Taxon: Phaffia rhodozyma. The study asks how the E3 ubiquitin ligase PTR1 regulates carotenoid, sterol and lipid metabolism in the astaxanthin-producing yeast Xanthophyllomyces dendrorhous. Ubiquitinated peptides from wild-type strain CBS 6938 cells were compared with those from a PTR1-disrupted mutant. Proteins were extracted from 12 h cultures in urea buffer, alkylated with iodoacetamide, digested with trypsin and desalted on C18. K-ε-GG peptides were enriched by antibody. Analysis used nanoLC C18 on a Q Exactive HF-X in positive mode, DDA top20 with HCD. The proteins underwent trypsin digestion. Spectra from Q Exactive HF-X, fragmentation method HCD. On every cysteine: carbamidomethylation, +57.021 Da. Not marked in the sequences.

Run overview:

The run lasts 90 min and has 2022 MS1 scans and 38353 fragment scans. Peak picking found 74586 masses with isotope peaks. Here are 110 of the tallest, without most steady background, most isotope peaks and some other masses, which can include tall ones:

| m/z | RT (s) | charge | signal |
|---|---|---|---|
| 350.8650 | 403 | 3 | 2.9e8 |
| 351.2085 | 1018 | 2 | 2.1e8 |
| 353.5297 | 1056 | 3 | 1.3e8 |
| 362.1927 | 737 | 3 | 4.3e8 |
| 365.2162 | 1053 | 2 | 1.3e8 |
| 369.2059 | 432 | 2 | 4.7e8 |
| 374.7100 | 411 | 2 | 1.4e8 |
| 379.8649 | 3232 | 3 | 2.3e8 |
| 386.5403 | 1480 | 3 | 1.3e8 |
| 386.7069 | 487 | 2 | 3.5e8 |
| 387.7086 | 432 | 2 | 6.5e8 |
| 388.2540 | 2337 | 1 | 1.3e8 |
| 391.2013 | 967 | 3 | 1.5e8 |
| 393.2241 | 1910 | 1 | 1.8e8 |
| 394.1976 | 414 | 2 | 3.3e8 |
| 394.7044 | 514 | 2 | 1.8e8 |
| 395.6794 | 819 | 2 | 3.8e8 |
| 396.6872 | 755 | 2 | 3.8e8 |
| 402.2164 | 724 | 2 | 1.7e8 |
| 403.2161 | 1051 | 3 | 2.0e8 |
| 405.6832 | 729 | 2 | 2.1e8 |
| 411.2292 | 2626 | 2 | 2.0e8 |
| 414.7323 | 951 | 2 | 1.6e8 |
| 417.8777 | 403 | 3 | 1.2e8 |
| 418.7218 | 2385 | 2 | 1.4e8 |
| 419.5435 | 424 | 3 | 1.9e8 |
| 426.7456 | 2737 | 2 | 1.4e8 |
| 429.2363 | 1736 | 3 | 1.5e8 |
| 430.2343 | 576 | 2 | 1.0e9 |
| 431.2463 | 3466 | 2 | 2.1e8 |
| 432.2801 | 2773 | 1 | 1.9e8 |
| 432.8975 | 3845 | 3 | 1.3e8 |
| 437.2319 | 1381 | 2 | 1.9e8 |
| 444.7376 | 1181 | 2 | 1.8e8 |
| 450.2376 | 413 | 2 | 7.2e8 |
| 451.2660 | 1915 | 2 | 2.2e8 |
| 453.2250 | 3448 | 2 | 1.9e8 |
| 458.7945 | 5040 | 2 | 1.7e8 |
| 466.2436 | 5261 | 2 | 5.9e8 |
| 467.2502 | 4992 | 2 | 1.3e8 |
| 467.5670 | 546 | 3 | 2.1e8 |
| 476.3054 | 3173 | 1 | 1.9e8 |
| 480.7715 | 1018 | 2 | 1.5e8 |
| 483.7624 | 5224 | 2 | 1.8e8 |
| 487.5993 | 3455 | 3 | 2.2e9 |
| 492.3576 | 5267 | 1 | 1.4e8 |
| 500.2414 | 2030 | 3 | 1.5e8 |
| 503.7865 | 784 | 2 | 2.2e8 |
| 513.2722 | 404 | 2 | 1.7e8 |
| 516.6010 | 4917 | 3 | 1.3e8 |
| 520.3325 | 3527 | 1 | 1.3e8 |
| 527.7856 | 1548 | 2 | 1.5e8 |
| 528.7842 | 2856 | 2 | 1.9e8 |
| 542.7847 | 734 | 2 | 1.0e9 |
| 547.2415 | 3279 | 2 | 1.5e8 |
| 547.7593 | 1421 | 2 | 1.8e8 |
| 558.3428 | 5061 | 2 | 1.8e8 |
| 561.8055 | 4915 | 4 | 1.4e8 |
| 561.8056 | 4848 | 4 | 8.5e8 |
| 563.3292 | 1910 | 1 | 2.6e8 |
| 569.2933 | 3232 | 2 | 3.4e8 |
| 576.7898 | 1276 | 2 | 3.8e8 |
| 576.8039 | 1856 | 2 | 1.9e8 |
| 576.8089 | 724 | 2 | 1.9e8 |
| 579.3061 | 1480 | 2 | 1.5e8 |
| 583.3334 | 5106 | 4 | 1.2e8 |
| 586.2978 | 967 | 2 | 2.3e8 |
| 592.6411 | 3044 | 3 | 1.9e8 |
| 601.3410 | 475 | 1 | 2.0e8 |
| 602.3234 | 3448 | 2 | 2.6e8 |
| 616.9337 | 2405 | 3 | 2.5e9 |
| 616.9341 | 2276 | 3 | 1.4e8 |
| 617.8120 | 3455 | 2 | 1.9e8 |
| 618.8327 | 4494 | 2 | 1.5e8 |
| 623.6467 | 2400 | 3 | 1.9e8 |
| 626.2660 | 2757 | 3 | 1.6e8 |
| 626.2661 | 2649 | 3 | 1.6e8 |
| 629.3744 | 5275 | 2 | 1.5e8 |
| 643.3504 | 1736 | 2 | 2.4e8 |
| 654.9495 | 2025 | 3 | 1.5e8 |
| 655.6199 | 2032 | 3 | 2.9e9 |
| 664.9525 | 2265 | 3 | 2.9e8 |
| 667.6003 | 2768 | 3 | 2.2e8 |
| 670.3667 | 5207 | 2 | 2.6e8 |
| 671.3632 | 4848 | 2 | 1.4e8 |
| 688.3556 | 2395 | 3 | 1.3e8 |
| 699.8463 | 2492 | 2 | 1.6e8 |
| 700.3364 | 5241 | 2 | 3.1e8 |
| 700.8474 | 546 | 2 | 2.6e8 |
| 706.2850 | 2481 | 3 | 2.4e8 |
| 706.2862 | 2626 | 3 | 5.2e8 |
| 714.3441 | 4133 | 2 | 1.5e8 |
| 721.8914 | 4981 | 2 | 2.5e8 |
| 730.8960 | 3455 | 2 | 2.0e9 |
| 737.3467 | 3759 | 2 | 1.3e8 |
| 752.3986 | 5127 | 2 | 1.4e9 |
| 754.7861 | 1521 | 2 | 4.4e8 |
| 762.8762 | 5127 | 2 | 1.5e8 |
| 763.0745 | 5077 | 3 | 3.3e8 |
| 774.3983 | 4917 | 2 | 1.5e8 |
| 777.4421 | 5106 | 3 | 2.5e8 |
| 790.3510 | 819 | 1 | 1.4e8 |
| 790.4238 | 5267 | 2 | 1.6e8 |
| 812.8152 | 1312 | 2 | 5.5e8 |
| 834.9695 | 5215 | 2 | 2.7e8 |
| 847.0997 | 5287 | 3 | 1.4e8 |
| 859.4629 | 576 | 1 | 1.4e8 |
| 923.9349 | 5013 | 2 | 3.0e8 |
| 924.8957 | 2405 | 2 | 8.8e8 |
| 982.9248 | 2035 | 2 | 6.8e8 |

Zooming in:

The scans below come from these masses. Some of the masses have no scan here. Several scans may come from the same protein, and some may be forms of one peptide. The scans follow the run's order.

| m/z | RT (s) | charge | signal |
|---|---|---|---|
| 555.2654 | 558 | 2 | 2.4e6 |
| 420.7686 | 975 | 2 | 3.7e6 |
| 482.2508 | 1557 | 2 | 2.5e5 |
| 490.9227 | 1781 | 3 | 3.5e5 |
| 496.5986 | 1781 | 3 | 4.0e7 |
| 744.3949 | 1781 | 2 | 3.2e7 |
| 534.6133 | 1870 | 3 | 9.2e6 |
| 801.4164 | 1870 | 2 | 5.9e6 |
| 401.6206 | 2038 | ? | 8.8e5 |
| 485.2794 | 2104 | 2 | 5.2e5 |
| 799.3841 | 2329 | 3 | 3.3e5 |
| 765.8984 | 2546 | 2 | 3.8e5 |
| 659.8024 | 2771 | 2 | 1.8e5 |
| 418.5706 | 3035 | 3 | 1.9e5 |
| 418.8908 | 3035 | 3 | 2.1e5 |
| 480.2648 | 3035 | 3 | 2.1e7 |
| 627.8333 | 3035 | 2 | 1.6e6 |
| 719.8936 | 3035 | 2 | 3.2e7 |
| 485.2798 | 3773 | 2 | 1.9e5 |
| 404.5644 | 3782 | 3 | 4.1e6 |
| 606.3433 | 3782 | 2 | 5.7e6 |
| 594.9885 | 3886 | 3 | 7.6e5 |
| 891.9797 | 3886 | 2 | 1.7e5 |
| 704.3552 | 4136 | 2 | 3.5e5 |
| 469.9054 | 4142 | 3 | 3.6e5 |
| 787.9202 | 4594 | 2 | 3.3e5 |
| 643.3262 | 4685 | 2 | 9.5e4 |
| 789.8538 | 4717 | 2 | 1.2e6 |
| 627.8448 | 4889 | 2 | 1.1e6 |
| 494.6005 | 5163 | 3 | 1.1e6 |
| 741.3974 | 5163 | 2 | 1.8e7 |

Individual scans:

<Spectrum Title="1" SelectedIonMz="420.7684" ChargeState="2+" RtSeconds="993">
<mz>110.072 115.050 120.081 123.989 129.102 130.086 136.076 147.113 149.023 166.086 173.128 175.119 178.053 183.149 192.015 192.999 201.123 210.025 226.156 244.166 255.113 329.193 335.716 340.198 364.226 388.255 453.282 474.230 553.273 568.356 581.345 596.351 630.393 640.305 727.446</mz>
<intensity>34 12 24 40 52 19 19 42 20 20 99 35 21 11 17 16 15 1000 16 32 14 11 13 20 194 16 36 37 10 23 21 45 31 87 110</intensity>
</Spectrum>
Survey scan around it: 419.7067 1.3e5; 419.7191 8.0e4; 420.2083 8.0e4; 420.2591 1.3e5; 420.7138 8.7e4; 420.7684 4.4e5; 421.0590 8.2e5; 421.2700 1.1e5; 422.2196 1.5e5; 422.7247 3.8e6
Fragment matches: -
Candidates: unassigned

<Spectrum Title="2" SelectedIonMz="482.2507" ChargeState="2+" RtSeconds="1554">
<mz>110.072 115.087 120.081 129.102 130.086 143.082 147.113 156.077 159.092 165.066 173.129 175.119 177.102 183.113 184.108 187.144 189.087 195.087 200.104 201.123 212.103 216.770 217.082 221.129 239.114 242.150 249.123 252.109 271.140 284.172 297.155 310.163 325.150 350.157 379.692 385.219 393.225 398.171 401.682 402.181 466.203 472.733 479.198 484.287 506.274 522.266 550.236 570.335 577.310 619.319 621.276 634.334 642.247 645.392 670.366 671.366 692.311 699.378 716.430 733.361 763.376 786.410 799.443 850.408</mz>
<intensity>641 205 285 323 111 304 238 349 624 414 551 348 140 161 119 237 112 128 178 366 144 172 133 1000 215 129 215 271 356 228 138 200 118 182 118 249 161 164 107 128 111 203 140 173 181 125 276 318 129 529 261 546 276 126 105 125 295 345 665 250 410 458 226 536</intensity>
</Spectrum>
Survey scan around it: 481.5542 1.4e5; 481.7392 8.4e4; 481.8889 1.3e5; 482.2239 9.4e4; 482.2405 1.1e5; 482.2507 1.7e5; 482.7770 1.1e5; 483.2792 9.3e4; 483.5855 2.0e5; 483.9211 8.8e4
Fragment matches: a2 173.13 | y6 634.33 | y8 850.41 | y8-CH4SO 786.41 | y7 763.38 | b2 201.12 | y1 175.12 | y7-CH4SO 699.38 | y6-CH4SO 570.34 | y4 506.27 | b2-H2O 183.11 | y5 577.31
Candidates:
1. ISEGAAM(ox)IR (99%)
Protein: pyridoxal 5'-phosphate synthase (glutamine hydrolyzing) (A0A0F7SIU1, Phaffia rhodozyma)
Another precursor seems to contribute: HNTSSDMWVTHK (3+), giving y1 147.11 | b2 252.11 | y2 284.17 | y3 385.22 | y4 484.29 | b6 642.25 | y5 670.37

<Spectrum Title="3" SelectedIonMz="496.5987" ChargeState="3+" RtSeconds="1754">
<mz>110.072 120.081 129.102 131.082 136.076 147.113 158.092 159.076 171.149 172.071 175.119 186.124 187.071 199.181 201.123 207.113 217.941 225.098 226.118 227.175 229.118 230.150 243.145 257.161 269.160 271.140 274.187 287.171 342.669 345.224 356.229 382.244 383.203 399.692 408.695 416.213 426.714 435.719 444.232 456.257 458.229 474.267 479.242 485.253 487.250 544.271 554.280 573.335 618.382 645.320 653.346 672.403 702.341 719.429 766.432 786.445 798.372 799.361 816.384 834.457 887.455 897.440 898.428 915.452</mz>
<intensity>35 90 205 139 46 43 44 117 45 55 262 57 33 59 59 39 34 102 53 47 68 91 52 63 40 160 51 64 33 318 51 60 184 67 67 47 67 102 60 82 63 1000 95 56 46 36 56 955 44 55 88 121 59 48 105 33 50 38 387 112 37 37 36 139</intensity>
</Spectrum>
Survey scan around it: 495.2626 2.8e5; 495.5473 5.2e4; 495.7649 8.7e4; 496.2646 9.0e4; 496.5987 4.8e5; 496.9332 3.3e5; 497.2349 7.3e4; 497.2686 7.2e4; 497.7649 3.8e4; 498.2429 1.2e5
Fragment matches: y4 474.27 | y5 573.34 | b9 816.38 | y3 345.22 | y1 175.12 | internal GNV 271.14 | internal GT-CO 131.08 | b10 915.45 | y6 672.40 | internal GT 159.08 | b2 230.15 | y4-H2O 456.26 | internal VE 229.12 | b9++ 408.70 | b9-H2O++ 399.69 | b3 287.17 | b10++ 458.23 | y2-NH3 257.16 | b8 702.34 | internal VE-CO 201.12 | internal KG 186.12 | internal GN 172.07 | b7 645.32 | y2 274.19 | b9-H2O 798.37 | b4 416.21 | b5 487.25 | y1-NH3 158.09 | b3-H2O 269.16 | b9-NH3 799.36 | a10 887.46 | b10-H2O 897.44 | b6 544.27 | b10-NH3 898.43 | b8-H2O++ 342.67 | internal GE 187.07 | y7 786.45
Candidates:
1. TKGEAGTGNVVEAVR (98%)
Protein: pyridoxal 5'-phosphate synthase (glutamine hydrolyzing) (A0A0F7SIU1, Phaffia rhodozyma)

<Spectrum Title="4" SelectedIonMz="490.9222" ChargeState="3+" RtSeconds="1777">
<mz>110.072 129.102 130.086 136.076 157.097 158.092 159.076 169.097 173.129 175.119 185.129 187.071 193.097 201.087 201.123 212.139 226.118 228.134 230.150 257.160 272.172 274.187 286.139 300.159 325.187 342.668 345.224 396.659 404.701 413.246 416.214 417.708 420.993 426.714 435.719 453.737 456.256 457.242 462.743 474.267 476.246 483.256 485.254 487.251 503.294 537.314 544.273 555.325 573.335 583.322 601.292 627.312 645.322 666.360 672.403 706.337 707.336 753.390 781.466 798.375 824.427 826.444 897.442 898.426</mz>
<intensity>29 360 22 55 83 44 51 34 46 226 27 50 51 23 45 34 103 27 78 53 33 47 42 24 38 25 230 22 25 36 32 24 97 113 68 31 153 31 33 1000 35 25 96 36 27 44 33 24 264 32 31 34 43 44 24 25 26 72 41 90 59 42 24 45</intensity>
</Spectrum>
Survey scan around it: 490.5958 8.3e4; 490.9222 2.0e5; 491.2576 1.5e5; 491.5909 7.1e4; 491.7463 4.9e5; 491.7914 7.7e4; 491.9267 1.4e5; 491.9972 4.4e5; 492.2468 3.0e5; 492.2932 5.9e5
Compared with scan 3, the neutral mass is about 17.03 Da lighter. The peaks in common include that scan's b6, b7, y1, y2, y3, y4, y5 and y6. Moved by the same mass: scan 3's b10 to 898.43.
Fragment matches: y4 474.27 | y5 573.34 | y3 345.22 | y1 175.12 | y4-H2O 456.26 | b2 230.15 | y2-NH3 257.16 | internal GT 159.08 | internal GE 187.07 | y2 274.19 | b10 898.43 | y1-NH3 158.09 | b7 645.32 | y8 826.44 | b5 487.25 | b7-H2O 627.31 | b2-H2O 212.14 | b6 544.27 | b4 416.21 | y4-NH3 457.24 | b8-H2O++ 342.67 | y5-H2O 555.33 | y6 672.40 | internal EA 201.09
Candidates:
1. TKGEAGTGN(-nh3)VVEAVR (70%)
Protein: pyridoxal 5'-phosphate synthase (glutamine hydrolyzing) (A0A0F7SIU1, Phaffia rhodozyma), if the peptide is right

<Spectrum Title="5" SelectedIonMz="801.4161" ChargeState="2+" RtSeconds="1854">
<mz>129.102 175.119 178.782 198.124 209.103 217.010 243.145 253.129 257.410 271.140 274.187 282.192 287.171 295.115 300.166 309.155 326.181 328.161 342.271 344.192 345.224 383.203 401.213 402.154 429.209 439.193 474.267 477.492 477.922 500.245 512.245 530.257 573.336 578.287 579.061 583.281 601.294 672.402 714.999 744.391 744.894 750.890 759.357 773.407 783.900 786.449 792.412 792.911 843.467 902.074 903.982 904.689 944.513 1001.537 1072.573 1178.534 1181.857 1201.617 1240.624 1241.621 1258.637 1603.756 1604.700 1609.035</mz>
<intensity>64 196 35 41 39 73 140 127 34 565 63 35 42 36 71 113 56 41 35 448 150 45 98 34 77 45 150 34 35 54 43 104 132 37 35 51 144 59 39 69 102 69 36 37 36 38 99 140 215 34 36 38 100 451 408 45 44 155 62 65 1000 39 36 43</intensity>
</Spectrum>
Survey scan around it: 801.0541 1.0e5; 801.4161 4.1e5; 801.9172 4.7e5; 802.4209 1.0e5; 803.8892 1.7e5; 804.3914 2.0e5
Against scan 3, the neutral mass is about 114.04 Da heavier. Shared peaks include that scan's y1, y2, y3, y4, y5, y6 and y7. Moved by the same mass: scan 3's b2 to 344.19, b3 to 401.21, b4 to 530.26, b5 to 601.29, b7 to 759.36.
Fragment matches: y13 1258.64 | internal GNV 271.14 | y10 1001.54 | b2 344.19 | y11 1072.57 | y8 843.47 | y1 175.12 | y12 1201.62 | y4 474.27 | y3 345.22 | b5 601.29 | precursor-H2O++ 13C 792.91 | y5 573.34 | b4 530.26 | y9 944.51 | precursor-H2O++ 792.41 | b3 401.21 | internal K(gg)GE 429.21 | internal K(gg)G 300.17 | y14++ 750.89 | y13-NH3 1241.62 | y2 274.19 | y13-H2O 1240.62 | y6 672.40 | b2-H2O 326.18 | internal K(gg)GEA 500.25 | b5-H2O 583.28 | b3-H2O 383.20 | b4-H2O 512.25 | y7 786.45 | b7 759.36
Candidates:
1. TK(gg)GEAGTGNVVEAVR (99%)
Protein: pyridoxal 5'-phosphate synthase (glutamine hydrolyzing) (A0A0F7SIU1, Phaffia rhodozyma)

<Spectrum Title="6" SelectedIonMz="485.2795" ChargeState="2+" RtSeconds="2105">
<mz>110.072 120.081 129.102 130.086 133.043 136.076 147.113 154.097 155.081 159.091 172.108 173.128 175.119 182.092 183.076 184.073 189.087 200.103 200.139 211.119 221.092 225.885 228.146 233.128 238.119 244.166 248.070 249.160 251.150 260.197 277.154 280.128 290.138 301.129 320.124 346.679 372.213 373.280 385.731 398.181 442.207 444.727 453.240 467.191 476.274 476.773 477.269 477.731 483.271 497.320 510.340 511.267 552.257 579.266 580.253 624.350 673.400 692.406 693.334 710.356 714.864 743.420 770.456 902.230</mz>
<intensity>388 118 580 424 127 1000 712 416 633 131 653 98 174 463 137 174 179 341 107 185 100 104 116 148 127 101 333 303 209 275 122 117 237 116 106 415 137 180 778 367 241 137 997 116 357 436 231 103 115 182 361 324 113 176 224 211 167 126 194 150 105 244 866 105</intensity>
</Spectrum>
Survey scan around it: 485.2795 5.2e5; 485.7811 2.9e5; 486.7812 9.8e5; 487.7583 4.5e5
Fragment matches: imm. Y 136.08 | y6 770.46 | y6++ 385.73 | y1 147.11 | a2 172.11 | y1-H2O 129.10 | b2-H2O 182.09 | y1-NH3 130.09 | b6-H2O++ 346.68 | imm. H 110.07 | internal PYH 398.18 | y4 510.34 | precursor-H2O++ 476.27 | b2 200.10 | internal PYHL 511.27 | y2 260.20 | b4-H2O 442.21 | b5-H2O++ 290.14 | b5-NH3 580.25 | internal PYHLL 624.35 | internal HL 251.15 | b6-NH3 693.33 | y3 373.28 | b5-H2O 579.27 | y5 673.40 | b6 710.36 | b2-NH3 183.08 | b3-NH3 280.13 | internal YH 301.13
Candidates:
1. QAPYHLLK (99%)
Protein: pyridoxal 5'-phosphate synthase (glutamine hydrolyzing) (A0A0F7SIU1, Phaffia rhodozyma)

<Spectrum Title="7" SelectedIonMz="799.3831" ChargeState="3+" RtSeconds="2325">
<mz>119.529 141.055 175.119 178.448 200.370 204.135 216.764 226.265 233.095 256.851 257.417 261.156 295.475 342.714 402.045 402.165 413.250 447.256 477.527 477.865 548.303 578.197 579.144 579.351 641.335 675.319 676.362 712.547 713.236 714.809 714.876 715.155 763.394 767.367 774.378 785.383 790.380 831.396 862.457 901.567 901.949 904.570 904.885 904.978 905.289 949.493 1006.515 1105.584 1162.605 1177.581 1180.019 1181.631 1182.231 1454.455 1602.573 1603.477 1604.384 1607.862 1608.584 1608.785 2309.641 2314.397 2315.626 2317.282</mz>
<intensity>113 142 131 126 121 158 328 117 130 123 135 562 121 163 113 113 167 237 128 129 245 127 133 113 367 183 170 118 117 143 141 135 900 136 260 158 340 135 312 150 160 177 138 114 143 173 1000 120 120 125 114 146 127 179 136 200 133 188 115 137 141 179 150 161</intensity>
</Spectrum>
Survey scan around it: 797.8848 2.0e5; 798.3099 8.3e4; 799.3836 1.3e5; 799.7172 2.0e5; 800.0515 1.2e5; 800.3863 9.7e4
Fragment matches: y11 1006.52 | y8 763.39 | y3 261.16 | y9 862.46 | b6 774.38 | y6 548.30 | y5 447.26 | b5 675.32 | y10 949.49 | y7 676.36 | internal K(gg)AV 413.25 | y2 204.14 | b7 831.40 | b2 233.10 | y13 1162.61 | y12 1105.58
Candidates:
1. MTEK(gg)AVGSGGSN(deam)GVGSVSQTSVGGK (90%)
Protein: 1-phosphatidylinositol 4-kinase (A0A0F7SMK8, Phaffia rhodozyma)

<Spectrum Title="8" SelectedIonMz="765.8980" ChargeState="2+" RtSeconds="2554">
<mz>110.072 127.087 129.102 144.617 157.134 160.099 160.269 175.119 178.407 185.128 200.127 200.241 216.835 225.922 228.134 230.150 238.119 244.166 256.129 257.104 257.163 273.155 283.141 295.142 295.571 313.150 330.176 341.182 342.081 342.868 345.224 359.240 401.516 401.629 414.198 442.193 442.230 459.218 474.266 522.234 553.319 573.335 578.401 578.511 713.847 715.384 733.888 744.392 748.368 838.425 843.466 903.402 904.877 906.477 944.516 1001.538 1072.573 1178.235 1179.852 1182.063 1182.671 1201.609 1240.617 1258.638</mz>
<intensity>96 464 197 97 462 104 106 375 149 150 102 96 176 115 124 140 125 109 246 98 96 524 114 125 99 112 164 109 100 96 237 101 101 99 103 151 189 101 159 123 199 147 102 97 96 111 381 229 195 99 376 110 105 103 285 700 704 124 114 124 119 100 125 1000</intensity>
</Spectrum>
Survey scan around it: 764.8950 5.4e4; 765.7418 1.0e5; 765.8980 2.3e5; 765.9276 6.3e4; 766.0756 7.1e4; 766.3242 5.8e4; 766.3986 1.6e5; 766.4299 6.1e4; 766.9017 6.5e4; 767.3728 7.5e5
Compared with scan 3, this peptide measures about 43.01 Da heavier. Shared peaks include that scan's y1, y3, y4 and y5. Shifted by that mass: that scan's b2 to 273.16, b3 to 330.18, b4 to 459.22.
Fragment matches: y13 1258.64 | y11 1072.57 | y10 1001.54 | b2 273.16 | y8 843.47 | y1 175.12 | y9 944.52 | b2-NH3 256.13 | y3 345.22 | internal NVVE 442.23 | b3 330.18 | y4 474.27 | b4-NH3 442.19 | y5 573.34 | y13-H2O 1240.62 | b3-NH3 313.15 | b4 459.22 | y12 1201.61 | y2-NH3 257.16
Candidates:
1. (carb)-TKGEAGTGNVVEAVR (85%)
Protein: pyridoxal 5'-phosphate synthase (glutamine hydrolyzing) (A0A0F7SIU1, Phaffia rhodozyma)

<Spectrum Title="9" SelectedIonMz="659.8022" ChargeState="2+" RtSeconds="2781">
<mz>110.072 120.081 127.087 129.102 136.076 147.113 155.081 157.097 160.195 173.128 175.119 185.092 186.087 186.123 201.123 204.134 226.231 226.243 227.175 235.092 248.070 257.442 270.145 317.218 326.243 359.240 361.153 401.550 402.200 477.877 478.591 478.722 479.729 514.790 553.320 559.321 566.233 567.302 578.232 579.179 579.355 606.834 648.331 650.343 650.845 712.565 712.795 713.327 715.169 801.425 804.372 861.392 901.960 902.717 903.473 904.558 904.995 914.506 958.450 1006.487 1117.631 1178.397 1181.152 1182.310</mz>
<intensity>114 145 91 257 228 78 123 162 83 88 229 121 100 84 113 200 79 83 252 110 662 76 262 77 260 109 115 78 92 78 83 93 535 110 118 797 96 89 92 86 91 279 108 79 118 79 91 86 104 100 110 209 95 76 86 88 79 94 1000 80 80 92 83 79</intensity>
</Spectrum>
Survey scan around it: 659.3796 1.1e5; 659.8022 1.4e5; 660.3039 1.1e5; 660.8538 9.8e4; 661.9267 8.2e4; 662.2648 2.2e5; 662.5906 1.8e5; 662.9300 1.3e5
Fragment matches: y10 958.45 | b2 248.07 | y10++ 479.73 | y1 175.12 | y9 861.39 | b3 361.15 | y8 804.37
Candidates:
1. SCLPGGGSGQGWR (90%)
Protein: Cdc4 and related F-box and WD-40 proteins (A0A0F7SN30, Phaffia rhodozyma)

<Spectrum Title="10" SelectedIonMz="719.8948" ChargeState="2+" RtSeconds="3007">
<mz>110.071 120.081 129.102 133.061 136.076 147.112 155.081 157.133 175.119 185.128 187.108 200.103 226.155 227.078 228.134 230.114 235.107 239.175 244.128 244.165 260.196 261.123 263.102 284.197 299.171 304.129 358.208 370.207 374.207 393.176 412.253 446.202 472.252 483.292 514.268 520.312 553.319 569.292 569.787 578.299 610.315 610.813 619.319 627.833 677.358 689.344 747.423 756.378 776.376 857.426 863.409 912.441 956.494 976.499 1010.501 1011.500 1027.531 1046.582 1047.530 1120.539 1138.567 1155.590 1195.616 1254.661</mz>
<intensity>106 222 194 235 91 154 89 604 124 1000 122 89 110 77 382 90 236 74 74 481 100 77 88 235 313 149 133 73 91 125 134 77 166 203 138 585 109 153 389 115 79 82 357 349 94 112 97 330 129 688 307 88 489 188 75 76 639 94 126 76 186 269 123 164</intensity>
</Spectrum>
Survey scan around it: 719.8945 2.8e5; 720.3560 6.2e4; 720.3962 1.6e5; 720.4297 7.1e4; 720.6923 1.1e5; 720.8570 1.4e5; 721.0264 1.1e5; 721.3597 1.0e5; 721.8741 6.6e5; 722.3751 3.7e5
Fragment matches: b2 185.13 | y7 857.43 | y9 1027.53 | a2 157.13 | y8 956.49 | y2 244.17 | y10-NH3++ 569.79 | internal VQ 228.13 | y5 619.32 | y11++ 627.83 | y6 756.38 | internal VQA 299.17 | y10 1155.59 | b3 284.20 | imm. F 120.08 | b5 483.29 | y1-H2O 129.10 | y10-NH3 1138.57 | y4 472.25 | y11 1254.66 | y1 147.11 | y10-H2O++ 569.29 | y9++ 514.27 | b4 412.25 | y3 358.21 | b11 1195.62 | y10++ 578.30 | y2-H2O 226.16 | imm. H 110.07 | internal QA 200.10 | y9-NH3 13C 1011.50 | y9-NH3 1010.50
Candidates:
1. AIVQAVTHFNNPK (99%)
Protein: pyridoxal 5'-phosphate synthase (glutamine hydrolyzing) (A0A0F7SIU1, Phaffia rhodozyma)

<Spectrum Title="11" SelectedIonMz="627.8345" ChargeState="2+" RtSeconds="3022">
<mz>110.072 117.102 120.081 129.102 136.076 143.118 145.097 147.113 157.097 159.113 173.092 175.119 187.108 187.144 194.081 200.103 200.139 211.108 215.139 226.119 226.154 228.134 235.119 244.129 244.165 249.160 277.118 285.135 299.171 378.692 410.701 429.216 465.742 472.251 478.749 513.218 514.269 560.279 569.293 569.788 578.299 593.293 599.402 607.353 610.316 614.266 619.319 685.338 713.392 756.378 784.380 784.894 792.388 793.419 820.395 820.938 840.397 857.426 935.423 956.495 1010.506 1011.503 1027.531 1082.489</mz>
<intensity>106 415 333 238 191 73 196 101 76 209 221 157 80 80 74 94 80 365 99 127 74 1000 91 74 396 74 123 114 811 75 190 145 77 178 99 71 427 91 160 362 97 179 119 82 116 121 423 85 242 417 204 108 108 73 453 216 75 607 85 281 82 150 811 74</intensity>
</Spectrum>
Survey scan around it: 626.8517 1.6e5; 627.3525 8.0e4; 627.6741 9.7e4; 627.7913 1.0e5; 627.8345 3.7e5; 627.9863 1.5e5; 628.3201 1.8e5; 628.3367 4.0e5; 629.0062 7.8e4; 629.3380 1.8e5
Compared with scan 10, the neutral mass is about 184.12 Da lighter. The two peak together, so the shorter may have broken off the longer in the ion source. Recurring here: that scan's y4, y5, y6, y7, y8, y9, y9++ and y10++. Shifted by that mass: that scan's b4 to 228.13 (b2 here), b5 to 299.17 (b3 here), b11 to 1011.50 (b9 here).
Fragment matches: b2 228.13 | b3 299.17 | y9 1027.53 | y7 857.43 | y9++ 514.27 | y5 619.32 | y6 756.38 | y2 244.17 | b2-NH3 211.11 | y10-NH3++ 569.79 | imm. F 120.08 | y8 956.50 | y1-H2O 129.10 | y4 472.25 | y10-H2O++ 569.29 | b9 1011.50 | y7++ 429.22 | internal HF 285.14 | imm. H 110.07 | y1 147.11 | y8++ 478.75 | y10++ 578.30 | internal QA 200.10 | y9-NH3 1010.51 | a2 200.14 | y7-NH3 840.40 | y6++ 378.69 | y2-H2O 226.15 | internal HFNN 513.22
Candidates:
1. VQAVTHFNNPK (99%)
Protein: pyridoxal 5'-phosphate synthase (glutamine hydrolyzing) (A0A0F7SIU1, Phaffia rhodozyma)

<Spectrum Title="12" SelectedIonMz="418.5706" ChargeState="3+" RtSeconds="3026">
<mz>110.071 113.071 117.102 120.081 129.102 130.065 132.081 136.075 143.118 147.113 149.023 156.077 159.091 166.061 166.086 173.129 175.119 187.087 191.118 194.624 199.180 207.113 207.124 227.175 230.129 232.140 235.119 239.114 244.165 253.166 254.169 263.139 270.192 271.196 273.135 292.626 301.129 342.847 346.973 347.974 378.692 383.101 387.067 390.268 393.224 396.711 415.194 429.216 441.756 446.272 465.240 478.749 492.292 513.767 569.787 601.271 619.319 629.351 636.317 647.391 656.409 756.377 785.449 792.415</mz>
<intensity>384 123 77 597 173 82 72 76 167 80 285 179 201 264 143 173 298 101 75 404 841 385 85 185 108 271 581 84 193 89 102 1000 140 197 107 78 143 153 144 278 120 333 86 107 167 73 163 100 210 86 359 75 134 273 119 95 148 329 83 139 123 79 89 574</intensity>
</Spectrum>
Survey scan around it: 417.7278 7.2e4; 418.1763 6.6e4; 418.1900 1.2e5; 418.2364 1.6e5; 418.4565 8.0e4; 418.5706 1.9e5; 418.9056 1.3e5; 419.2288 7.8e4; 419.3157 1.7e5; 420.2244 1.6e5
Fragment matches: a2 199.18 | imm. F 120.08 | y6 792.42 | imm. H 110.07 | y7++ 465.24 | y5 629.35 | y1 175.12 | y8++ 513.77 | b2 227.18 | y3 393.22 | y8+++ 342.85 | y4 492.29 | imm. Y 136.08 | y6++ 396.71
Candidates:
1. LLPHYHVFAR as its M+1 isotope (99%)
Protein: Uncharacterized protein (A0A0F7SM52, Phaffia rhodozyma)

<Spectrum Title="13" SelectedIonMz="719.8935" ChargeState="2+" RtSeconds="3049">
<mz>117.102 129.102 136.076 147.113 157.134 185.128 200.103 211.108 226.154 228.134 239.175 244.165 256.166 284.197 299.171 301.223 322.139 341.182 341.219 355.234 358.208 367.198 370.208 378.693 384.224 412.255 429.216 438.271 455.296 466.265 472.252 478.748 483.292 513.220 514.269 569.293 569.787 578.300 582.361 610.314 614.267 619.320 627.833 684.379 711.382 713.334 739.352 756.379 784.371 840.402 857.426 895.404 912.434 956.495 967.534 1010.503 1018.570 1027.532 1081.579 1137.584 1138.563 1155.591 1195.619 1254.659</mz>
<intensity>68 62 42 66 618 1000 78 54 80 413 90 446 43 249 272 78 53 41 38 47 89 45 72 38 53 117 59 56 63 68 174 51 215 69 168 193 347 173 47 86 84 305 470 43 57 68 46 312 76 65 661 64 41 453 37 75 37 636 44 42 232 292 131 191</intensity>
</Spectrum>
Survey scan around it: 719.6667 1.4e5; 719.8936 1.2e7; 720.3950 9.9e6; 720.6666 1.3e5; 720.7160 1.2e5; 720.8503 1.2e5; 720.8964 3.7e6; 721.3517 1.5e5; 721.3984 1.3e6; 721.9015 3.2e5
Same precursor as scan 10. Recurring here: that scan's y7, y8, y9, y9++, y10, y10++, y11 and y11++.
Fragment matches: b2 185.13 | y7 857.43 | y9 1027.53 | a2 157.13 | y11++ 627.83 | y8 956.50 | y2 244.17 | internal VQ 228.13 | y10-NH3++ 569.79 | y6 756.38 | y5 619.32 | y10 1155.59 | internal VQA 299.17 | b3 284.20 | y10-NH3 1138.56 | b5 483.29 | y10-H2O++ 569.29 | y11 1254.66 | y4 472.25 | y10++ 578.30 | y9++ 514.27 | b11 1195.62 | b4 412.26 | y3 358.21 | y2-H2O 226.15 | internal QA 200.10 | y9-NH3 1010.50 | internal HFNN 513.22 | b5-NH3 466.27 | y1 147.11 | y7-NH3 840.40 | a5 455.30 | y1-H2O 129.10 | y7++ 429.22 | precursor-NH3++ 711.38 | y8++ 478.75 | b6 582.36 | y6-NH3 739.35 | b10 1081.58 | y12++ 684.38 | y10-H2O 1137.58 | y3-NH3 341.18 | internal IVQ 341.22 | y6++ 378.69 | b9 967.53
Candidates:
1. AIVQAVTHFNNPK (99%)
Protein: pyridoxal 5'-phosphate synthase (glutamine hydrolyzing) (A0A0F7SIU1, Phaffia rhodozyma)

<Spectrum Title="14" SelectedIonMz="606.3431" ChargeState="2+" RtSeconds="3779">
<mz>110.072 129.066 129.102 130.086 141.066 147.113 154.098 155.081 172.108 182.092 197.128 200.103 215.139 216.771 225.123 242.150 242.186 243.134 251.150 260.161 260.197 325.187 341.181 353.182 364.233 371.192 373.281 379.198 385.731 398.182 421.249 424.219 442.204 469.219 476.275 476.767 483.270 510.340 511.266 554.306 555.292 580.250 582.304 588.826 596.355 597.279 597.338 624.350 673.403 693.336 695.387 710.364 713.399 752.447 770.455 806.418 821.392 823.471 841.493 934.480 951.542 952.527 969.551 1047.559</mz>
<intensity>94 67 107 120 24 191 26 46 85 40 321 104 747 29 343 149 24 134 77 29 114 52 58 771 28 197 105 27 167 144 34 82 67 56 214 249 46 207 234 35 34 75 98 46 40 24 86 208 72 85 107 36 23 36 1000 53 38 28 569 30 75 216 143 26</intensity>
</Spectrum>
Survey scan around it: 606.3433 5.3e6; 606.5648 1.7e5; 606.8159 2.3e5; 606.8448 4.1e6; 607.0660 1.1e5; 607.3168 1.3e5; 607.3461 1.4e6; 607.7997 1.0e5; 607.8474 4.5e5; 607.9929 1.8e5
Compared with scan 6, the neutral mass is about 242.13 Da heavier. Shared peaks include that scan's y1, y2, y3, y4, y5, y6 and y6++.
Fragment matches: y6 770.46 | b3-H2O 353.18 | a2 215.14 | y7 841.49 | b2-H2O 225.12 | y8-NH3++ 476.77 | internal PYHL 511.27 | y8-NH3 952.53 | internal PYHLL 624.35 | y4 510.34 | b3 371.19 | y1 147.11 | y6++ 385.73 | internal LQ 242.15 | internal PYH 398.18 | y8 969.55 | b2 243.13 | y1-NH3 130.09 | y2 260.20 | y1-H2O 129.10 | y3 373.28 | internal QA 200.10 | imm. H 110.07 | precursor-H2O++ 597.34 | internal QA-CO 172.11 | b4-H2O 424.22 | internal HL 251.15 | y5 673.40 | internal APYH 469.22 | b7-H2O 821.39 | y7++ 421.25 | b8-H2O 934.48 | internal HLL 364.23 | b9-H2O 1047.56 | y2-H2O 242.19
Candidates:
1. ELQAPYHLLK (99%)
Protein: pyridoxal 5'-phosphate synthase (glutamine hydrolyzing) (A0A0F7SIU1, Phaffia rhodozyma)

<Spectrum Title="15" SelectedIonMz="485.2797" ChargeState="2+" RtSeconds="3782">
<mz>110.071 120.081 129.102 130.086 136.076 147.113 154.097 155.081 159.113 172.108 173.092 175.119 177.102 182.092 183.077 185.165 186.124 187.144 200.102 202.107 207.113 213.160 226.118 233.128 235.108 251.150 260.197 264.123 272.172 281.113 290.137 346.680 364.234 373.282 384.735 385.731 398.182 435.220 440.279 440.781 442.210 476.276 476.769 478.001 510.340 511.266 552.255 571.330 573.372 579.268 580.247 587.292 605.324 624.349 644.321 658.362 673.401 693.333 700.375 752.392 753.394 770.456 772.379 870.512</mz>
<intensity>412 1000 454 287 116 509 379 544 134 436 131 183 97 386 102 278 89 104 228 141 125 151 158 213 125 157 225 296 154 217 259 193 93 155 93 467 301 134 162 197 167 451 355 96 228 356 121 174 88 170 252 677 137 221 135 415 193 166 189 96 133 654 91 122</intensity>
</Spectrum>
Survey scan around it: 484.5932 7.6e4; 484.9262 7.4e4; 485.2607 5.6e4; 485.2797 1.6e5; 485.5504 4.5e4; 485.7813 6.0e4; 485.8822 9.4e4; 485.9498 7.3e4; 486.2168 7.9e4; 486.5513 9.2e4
The same precursor as scan 6, but 28 min later. Shared peaks include scan 6's b2, y1, y2, y3, y4, y5, y6 and y6++.
Fragment matches: y6 770.46 | y1 147.11 | y6++ 385.73 | y1-H2O 129.10 | precursor-H2O++ 476.28 | a2 172.11 | imm. H 110.07 | b2-H2O 182.09 | internal PYHL 511.27 | precursor-NH3++ 476.77 | internal PYH 398.18 | y1-NH3 130.09 | b5-H2O++ 290.14 | b5-NH3 580.25 | b2 200.10 | y4 510.34 | y2 260.20 | internal PYHLL 624.35 | b6-H2O++ 346.68 | y5 673.40 | b5-H2O 579.27 | b4-H2O 442.21 | b6-NH3 693.33 | internal HL 251.15 | y3 373.28 | imm. Y 136.08 | b2-NH3 183.08 | internal HLL 364.23
Candidates:
1. QAPYHLLK (99%)
Protein: pyridoxal 5'-phosphate synthase (glutamine hydrolyzing) (A0A0F7SIU1, Phaffia rhodozyma)

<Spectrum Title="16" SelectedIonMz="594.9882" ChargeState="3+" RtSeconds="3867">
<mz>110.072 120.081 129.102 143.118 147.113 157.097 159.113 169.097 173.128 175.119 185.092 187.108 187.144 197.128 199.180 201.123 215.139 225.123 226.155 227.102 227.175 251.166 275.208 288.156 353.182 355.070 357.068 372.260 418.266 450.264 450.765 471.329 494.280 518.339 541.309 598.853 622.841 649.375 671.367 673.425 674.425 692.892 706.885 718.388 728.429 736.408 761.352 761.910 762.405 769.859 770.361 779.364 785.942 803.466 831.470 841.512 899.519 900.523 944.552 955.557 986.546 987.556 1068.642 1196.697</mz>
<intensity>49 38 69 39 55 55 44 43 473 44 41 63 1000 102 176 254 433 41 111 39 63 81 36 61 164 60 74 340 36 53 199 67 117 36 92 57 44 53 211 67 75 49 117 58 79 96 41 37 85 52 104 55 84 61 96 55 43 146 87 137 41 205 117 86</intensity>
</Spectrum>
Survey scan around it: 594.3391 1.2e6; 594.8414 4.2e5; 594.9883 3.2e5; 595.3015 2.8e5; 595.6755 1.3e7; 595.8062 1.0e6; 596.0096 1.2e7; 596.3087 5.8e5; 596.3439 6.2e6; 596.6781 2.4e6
Relative to scan 14, this peptide measures about 571.27 Da heavier. Shifted by that mass, divided by the ion's charge: scan 14's y1 to 718.39 (y5 here), y2 to 831.47 (y6 here), y3 to 944.55 (y7 here), y6++ to 671.37 (y10++ here), y7++ to 706.89 (y11++ here).
Fragment matches: a2 215.14 | y10++ 671.37 | b3-H2O 353.18 | y11++ 706.89 | y6 831.47 | y8++ 541.31 | y7 944.55 | y12-NH3++ 762.41 | y5 718.39 | imm. H 110.07 | y1 175.12 | y9++ 622.84 | b2-H2O 225.12 | y12-H2O++ 761.91
Candidates:
1. ELQAPYHLLK(gg)ETAR (99%)
Protein: pyridoxal 5'-phosphate synthase (glutamine hydrolyzing) (A0A0F7SIU1, Phaffia rhodozyma)
Another precursor seems to contribute: TIVSSTGALNLQEVPKK (3+), giving y1 147.11 | y2 275.21 | y3 372.26 | y4 471.33 | y6 728.43 | y7 841.51 | y8 955.56 | y9 1068.64 | y11 1196.70

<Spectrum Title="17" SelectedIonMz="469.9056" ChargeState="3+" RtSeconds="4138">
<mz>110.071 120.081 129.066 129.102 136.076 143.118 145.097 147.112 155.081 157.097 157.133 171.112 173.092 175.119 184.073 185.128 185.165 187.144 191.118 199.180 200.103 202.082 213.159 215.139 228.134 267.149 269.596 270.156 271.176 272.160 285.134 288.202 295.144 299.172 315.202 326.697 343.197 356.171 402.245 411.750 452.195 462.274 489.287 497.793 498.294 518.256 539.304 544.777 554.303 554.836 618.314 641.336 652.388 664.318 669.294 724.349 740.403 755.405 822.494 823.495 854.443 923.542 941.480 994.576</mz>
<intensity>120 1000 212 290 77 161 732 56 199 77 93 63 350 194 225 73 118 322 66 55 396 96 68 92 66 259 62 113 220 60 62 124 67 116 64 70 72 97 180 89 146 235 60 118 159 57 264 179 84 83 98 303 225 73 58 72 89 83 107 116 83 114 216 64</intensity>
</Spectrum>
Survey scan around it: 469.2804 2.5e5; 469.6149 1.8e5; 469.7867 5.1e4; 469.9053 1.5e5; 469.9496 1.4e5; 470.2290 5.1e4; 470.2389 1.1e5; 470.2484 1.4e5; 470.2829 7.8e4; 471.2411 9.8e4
Fragment matches: imm. F 120.08 | a2 145.10 | b2 173.09 | y5 641.34 | internal FF-CO 267.15 | internal SN-H2O 184.07 | y2-NH3 271.18 | y8 941.48 | b2-H2O 155.08 | y1 175.12 | y9++ 544.78 | y2 288.20 | imm. H 110.07 | y10++ 618.31 | internal SN 202.08 | y6 740.40 | y4 554.30 | y7 854.44 | internal FF 295.14
Candidates:
1. TAFFSNVSHELR (99%)
Protein: Uncharacterized sensor-like histidine kinase ycf26 (A0A0F7STQ7, Phaffia rhodozyma)

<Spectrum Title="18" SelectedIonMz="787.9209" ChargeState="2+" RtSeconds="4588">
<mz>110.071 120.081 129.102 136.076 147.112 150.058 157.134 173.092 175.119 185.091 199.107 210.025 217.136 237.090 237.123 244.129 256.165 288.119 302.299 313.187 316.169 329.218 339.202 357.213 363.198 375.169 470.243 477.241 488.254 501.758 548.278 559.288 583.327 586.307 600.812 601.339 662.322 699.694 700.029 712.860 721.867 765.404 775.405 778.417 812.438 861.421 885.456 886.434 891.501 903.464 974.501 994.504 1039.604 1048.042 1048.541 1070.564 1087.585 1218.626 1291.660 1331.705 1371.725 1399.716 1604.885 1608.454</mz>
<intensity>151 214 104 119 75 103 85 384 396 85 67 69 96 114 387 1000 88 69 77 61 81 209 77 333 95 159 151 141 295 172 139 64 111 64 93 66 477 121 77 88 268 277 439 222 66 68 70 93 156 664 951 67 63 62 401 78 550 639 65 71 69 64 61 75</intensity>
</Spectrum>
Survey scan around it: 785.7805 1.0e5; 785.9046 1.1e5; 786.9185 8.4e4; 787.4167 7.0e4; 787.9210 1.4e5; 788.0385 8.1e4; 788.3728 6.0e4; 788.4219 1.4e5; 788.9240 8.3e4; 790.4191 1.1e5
Fragment matches: b3 244.13 | y9 974.50 | y8 903.46 | y11 1218.63 | y10 1087.59 | y6 662.32 | y7 775.41 | y1 175.12 | b2 173.09 | b4 357.21 | b5 488.25 | a4 329.22 | b5-H2O 470.24 | y4 477.24 | y5 548.28 | b6-H2O 583.33 | y3 363.20 | y11-H2O++ 600.81 | y8-NH3 886.43 | internal AAI 256.17 | internal AIM 316.17 | y10-NH3 1070.56 | b4-H2O 339.20 | y12 1331.71 | y8-H2O 885.46 | b6 601.34 | internal LAQ 313.19
Candidates:
1. TAAIMLAQLNANSTR (99%)
Protein: 1-phosphatidylinositol 4-kinase (A0A0F7SMK8, Phaffia rhodozyma)

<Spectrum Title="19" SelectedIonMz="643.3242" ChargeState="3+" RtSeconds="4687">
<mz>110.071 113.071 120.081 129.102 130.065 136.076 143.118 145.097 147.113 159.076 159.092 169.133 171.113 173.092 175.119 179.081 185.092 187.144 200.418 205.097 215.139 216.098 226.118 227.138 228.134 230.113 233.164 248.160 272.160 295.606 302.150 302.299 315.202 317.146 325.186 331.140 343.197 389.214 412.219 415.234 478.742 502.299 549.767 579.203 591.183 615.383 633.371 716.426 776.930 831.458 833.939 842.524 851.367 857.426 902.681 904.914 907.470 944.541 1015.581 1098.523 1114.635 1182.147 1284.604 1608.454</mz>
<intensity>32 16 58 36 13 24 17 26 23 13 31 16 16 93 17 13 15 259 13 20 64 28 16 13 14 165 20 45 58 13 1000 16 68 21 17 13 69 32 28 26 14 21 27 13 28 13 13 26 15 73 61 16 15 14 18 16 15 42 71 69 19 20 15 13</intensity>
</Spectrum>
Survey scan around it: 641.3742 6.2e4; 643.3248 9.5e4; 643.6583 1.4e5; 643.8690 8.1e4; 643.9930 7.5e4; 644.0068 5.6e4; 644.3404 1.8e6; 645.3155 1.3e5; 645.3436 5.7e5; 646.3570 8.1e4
Fragment matches: a2 187.14 | y3-H2O++ 173.09 | y9 1098.52 | internal QTL 343.20 | b2 215.14 | y2 248.16 | y1-H2O 129.10 | imm. H 110.07 | imm. W 159.09 | b4-H2O 412.22 | y9++ 549.77 | y1 147.11 | internal SQT 317.15 | internal QTL-H2O 325.19 | y10 1284.60
Candidates:
1. TISQTLWPEHCIVDTK (80%)
Protein: nicotinamidase (A0A0F7SM01, Phaffia rhodozyma), if the peptide is right

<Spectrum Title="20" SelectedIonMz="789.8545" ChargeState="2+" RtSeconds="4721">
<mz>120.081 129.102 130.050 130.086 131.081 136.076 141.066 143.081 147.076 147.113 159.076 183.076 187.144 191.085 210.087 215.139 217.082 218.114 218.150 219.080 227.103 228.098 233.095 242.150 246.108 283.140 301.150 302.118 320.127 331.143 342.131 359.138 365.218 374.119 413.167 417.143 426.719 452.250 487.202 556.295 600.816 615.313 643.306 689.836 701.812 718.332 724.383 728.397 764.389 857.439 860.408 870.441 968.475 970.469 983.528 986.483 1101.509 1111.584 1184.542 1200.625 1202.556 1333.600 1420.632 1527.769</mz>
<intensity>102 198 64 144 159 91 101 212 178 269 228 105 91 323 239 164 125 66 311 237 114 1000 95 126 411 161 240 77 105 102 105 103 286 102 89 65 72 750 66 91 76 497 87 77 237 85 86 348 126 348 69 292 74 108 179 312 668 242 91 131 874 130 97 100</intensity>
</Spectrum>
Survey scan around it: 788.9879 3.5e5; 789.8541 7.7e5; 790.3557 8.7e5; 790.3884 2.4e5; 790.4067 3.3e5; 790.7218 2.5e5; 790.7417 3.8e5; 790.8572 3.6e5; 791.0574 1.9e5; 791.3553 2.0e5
Fragment matches: b3-H2O 228.10 | y10 1202.56 | y4 452.25 | y9 1101.51 | y5 615.31 | b3 246.11 | y7 857.44 | y6 728.40 | internal SM-CO 191.09 | y8 986.48 | y2 218.15 | y3 365.22 | y1 147.11 | y12-H2O++ 701.81 | internal SM 219.08 | b2 159.08 | y1-H2O 129.10 | a2 131.08 | y1-NH3 130.09 | y11 1333.60 | internal TD 217.08 | internal SMT 320.13 | b4-H2O 359.14 | internal DEE 374.12 | imm. F 120.08 | b2-H2O 141.07 | y12 1420.63 | internal MT 233.10 | imm. Y 136.08 | y10-H2O 1184.54 | internal SMT-H2O 302.12 | y8-H2O 968.48 | internal DEEL 487.20 | a3 218.11
Candidates:
1. ASSMTDEELYSFAK (99%)
Protein: pyridoxal 5'-phosphate synthase (glutamine hydrolyzing) (A0A0F7SIU1, Phaffia rhodozyma)

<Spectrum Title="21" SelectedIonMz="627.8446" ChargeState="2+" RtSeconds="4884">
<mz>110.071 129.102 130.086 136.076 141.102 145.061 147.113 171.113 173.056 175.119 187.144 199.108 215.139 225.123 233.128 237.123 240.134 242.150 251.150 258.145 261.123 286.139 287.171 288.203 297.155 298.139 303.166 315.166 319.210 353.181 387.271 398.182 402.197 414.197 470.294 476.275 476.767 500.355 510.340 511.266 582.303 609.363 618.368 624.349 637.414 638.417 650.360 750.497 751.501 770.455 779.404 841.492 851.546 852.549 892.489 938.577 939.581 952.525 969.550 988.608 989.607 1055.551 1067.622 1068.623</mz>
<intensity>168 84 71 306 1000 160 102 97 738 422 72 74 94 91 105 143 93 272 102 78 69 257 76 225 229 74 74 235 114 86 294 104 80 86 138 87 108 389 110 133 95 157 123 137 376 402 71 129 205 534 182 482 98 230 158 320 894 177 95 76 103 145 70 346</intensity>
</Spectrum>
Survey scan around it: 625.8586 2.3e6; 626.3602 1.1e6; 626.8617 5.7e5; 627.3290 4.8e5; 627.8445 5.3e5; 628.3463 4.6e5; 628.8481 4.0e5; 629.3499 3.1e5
Relative to scan 14, the neutral mass is about 43.00 Da heavier. The peaks in common include scan 14's y1, y4, y6, y7 and y8. Moved by the same mass: scan 14's b2 to 286.14, b3 to 414.20.
Fragment matches: b1 173.06 | y6 770.46 | y7 841.49 | imm. Y 136.08 | b2 286.14 | internal QAP 297.16 | y8-NH3 952.53 | imm. H 110.07 | a1 145.06 | internal PYHLL 624.35 | internal PYHL 511.27 | y4 510.34 | y8-NH3++ 476.77 | internal PYH 398.18 | y1 147.11 | y8 969.55 | b3 414.20 | y1-H2O 129.10 | a2 258.15 | y1-NH3 130.09
Candidates:
1. (carb)-ELQAPYHLLK (90%)
Protein: pyridoxal 5'-phosphate synthase (glutamine hydrolyzing) (A0A0F7SIU1, Phaffia rhodozyma)

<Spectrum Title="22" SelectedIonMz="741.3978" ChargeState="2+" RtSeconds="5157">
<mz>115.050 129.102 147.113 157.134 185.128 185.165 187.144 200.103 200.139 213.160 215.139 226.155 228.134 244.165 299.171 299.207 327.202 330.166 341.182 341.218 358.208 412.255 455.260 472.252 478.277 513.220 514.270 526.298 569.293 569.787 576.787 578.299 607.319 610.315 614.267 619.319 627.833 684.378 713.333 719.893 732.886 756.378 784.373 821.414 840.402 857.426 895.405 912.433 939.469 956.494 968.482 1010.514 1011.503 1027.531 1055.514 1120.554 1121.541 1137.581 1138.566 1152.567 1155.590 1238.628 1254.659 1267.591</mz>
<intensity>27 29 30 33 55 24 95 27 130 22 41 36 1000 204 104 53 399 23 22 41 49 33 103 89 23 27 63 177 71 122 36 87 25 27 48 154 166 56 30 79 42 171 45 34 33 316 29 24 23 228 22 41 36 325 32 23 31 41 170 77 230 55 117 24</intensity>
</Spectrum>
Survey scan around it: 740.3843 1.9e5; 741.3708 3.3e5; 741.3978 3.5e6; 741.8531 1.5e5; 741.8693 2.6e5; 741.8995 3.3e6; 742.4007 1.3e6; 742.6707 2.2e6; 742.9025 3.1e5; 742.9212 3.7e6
Compared with scan 10, the neutral mass is about 43.01 Da heavier. Shared peaks include scan 10's y7, y8, y9, y9++, y10, y10++, y11 and y11++. Moved by the same mass: that scan's b2 to 228.13, b3 to 327.20, b4 to 455.26, b5 to 526.30, b11 to 1238.63.
Fragment matches: b2 228.13 | b3 327.20 | y9 1027.53 | y7 857.43 | y10 1155.59 | y8 956.49 | y2 244.17 | b5 526.30 | y6 756.38 | y10-NH3 1138.57 | y11++ 627.83 | y5 619.32 | a2 200.14 | y10-NH3++ 569.79 | y11 1254.66 | internal VQA 299.17 | b4 455.26 | y4 472.25 | y10++ 578.30 | y10-H2O++ 569.29 | y9++ 514.27 | y12++ 684.38 | b11 1238.63 | a3 299.21 | y3 358.21 | precursor-NH3++ 732.89 | y10-H2O 1137.58 | internal IVQ 341.22 | y9-NH3 1010.51 | y2-H2O 226.16 | y7-NH3 840.40 | internal IVQA 412.26 | y1 147.11 | y1-H2O 129.10 | b1 115.05 | internal QA 200.10 | internal HFNN 513.22 | internal IV-CO 185.17 | y8-NH3 939.47 | y3-NH3 341.18 | internal IV 213.16
Candidates:
1. (carb)-AIVQAVTHFNNPK (90%)
Protein: pyridoxal 5'-phosphate synthase (glutamine hydrolyzing) (A0A0F7SIU1, Phaffia rhodozyma)

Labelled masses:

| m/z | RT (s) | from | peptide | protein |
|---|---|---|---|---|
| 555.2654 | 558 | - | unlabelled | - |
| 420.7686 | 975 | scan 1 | unlabelled | - |
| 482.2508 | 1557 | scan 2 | ISEGAAM(ox)IR | pyridoxal 5'-phosphate synthase (glutamine hydrolyzing) (A0A0F7SIU1) |
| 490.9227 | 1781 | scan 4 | TKGEAGTGN(-nh3)VVEAVR (uncertain) | pyridoxal 5'-phosphate synthase (glutamine hydrolyzing) (A0A0F7SIU1), if the peptide is right |
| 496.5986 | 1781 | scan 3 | TKGEAGTGNVVEAVR | pyridoxal 5'-phosphate synthase (glutamine hydrolyzing) (A0A0F7SIU1) |
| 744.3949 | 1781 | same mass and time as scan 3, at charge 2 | TKGEAGTGNVVEAVR | pyridoxal 5'-phosphate synthase (glutamine hydrolyzing) (A0A0F7SIU1) |
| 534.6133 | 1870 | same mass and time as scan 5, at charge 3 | TK(gg)GEAGTGNVVEAVR | pyridoxal 5'-phosphate synthase (glutamine hydrolyzing) (A0A0F7SIU1) |
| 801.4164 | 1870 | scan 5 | TK(gg)GEAGTGNVVEAVR | pyridoxal 5'-phosphate synthase (glutamine hydrolyzing) (A0A0F7SIU1) |
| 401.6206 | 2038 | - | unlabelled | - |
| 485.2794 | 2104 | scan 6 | QAPYHLLK | pyridoxal 5'-phosphate synthase (glutamine hydrolyzing) (A0A0F7SIU1) |
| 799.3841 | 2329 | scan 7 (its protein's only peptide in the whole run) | MTEK(gg)AVGSGGSN(deam)GVGSVSQTSVGGK | 1-phosphatidylinositol 4-kinase (A0A0F7SMK8) (rests on one peptide) |
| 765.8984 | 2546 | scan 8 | (carb)-TKGEAGTGNVVEAVR | pyridoxal 5'-phosphate synthase (glutamine hydrolyzing) (A0A0F7SIU1) |
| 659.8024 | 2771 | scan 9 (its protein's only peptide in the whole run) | SCLPGGGSGQGWR | Cdc4 and related F-box and WD-40 proteins (A0A0F7SN30) (rests on one peptide) |
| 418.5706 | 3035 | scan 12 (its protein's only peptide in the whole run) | LLPHYHVFAR as its M+1 isotope | Uncharacterized protein (A0A0F7SM52) (rests on one peptide) |
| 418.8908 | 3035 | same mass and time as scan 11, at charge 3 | VQAVTHFNNPK | pyridoxal 5'-phosphate synthase (glutamine hydrolyzing) (A0A0F7SIU1) |
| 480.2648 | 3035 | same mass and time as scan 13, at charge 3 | AIVQAVTHFNNPK | pyridoxal 5'-phosphate synthase (glutamine hydrolyzing) (A0A0F7SIU1) |
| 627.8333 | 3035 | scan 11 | VQAVTHFNNPK | pyridoxal 5'-phosphate synthase (glutamine hydrolyzing) (A0A0F7SIU1) |
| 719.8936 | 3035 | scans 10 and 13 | AIVQAVTHFNNPK | pyridoxal 5'-phosphate synthase (glutamine hydrolyzing) (A0A0F7SIU1) |
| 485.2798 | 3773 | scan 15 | QAPYHLLK | pyridoxal 5'-phosphate synthase (glutamine hydrolyzing) (A0A0F7SIU1) |
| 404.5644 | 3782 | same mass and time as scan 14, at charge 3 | ELQAPYHLLK | pyridoxal 5'-phosphate synthase (glutamine hydrolyzing) (A0A0F7SIU1) |
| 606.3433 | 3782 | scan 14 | ELQAPYHLLK | pyridoxal 5'-phosphate synthase (glutamine hydrolyzing) (A0A0F7SIU1) |
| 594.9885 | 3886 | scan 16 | ELQAPYHLLK(gg)ETAR | pyridoxal 5'-phosphate synthase (glutamine hydrolyzing) (A0A0F7SIU1) |
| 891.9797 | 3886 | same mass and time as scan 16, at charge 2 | ELQAPYHLLK(gg)ETAR | pyridoxal 5'-phosphate synthase (glutamine hydrolyzing) (A0A0F7SIU1) |
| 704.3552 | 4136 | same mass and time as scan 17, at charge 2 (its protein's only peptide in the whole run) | TAFFSNVSHELR | Uncharacterized sensor-like histidine kinase ycf26 (A0A0F7STQ7) (rests on one peptide) |
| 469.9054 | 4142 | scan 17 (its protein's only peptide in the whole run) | TAFFSNVSHELR | Uncharacterized sensor-like histidine kinase ycf26 (A0A0F7STQ7) (rests on one peptide) |
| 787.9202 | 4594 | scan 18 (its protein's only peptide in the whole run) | TAAIMLAQLNANSTR | 1-phosphatidylinositol 4-kinase (A0A0F7SMK8) (rests on one peptide) |
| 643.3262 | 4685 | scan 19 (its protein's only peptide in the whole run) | TISQTLWPEHCIVDTK (uncertain) | nicotinamidase (A0A0F7SM01), if the peptide is right (rests on one peptide) |
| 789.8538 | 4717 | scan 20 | ASSMTDEELYSFAK | pyridoxal 5'-phosphate synthase (glutamine hydrolyzing) (A0A0F7SIU1) |
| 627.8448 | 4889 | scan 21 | (carb)-ELQAPYHLLK | pyridoxal 5'-phosphate synthase (glutamine hydrolyzing) (A0A0F7SIU1) |
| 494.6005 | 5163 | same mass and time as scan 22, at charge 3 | (carb)-AIVQAVTHFNNPK | pyridoxal 5'-phosphate synthase (glutamine hydrolyzing) (A0A0F7SIU1) |
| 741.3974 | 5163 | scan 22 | (carb)-AIVQAVTHFNNPK | pyridoxal 5'-phosphate synthase (glutamine hydrolyzing) (A0A0F7SIU1) |

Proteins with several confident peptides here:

- Scans 2, 3, 5, 6, 8, 10, 11, 13, 14, 15, 16, 20, 21 and 22: 8 peptides of pyridoxal 5'-phosphate synthase (glutamine hydrolyzing) (A0A0F7SIU1, Phaffia rhodozyma). These scans cover residues 170-193, 205-232 and 281-293 of its 325 residues. Scan 4 may belong here too.
- Scans 7 and 18: 2 peptides of 1-phosphatidylinositol 4-kinase (A0A0F7SMK8, Phaffia rhodozyma). These scans cover residues 791-805 and 924-948 of its 1267 residues.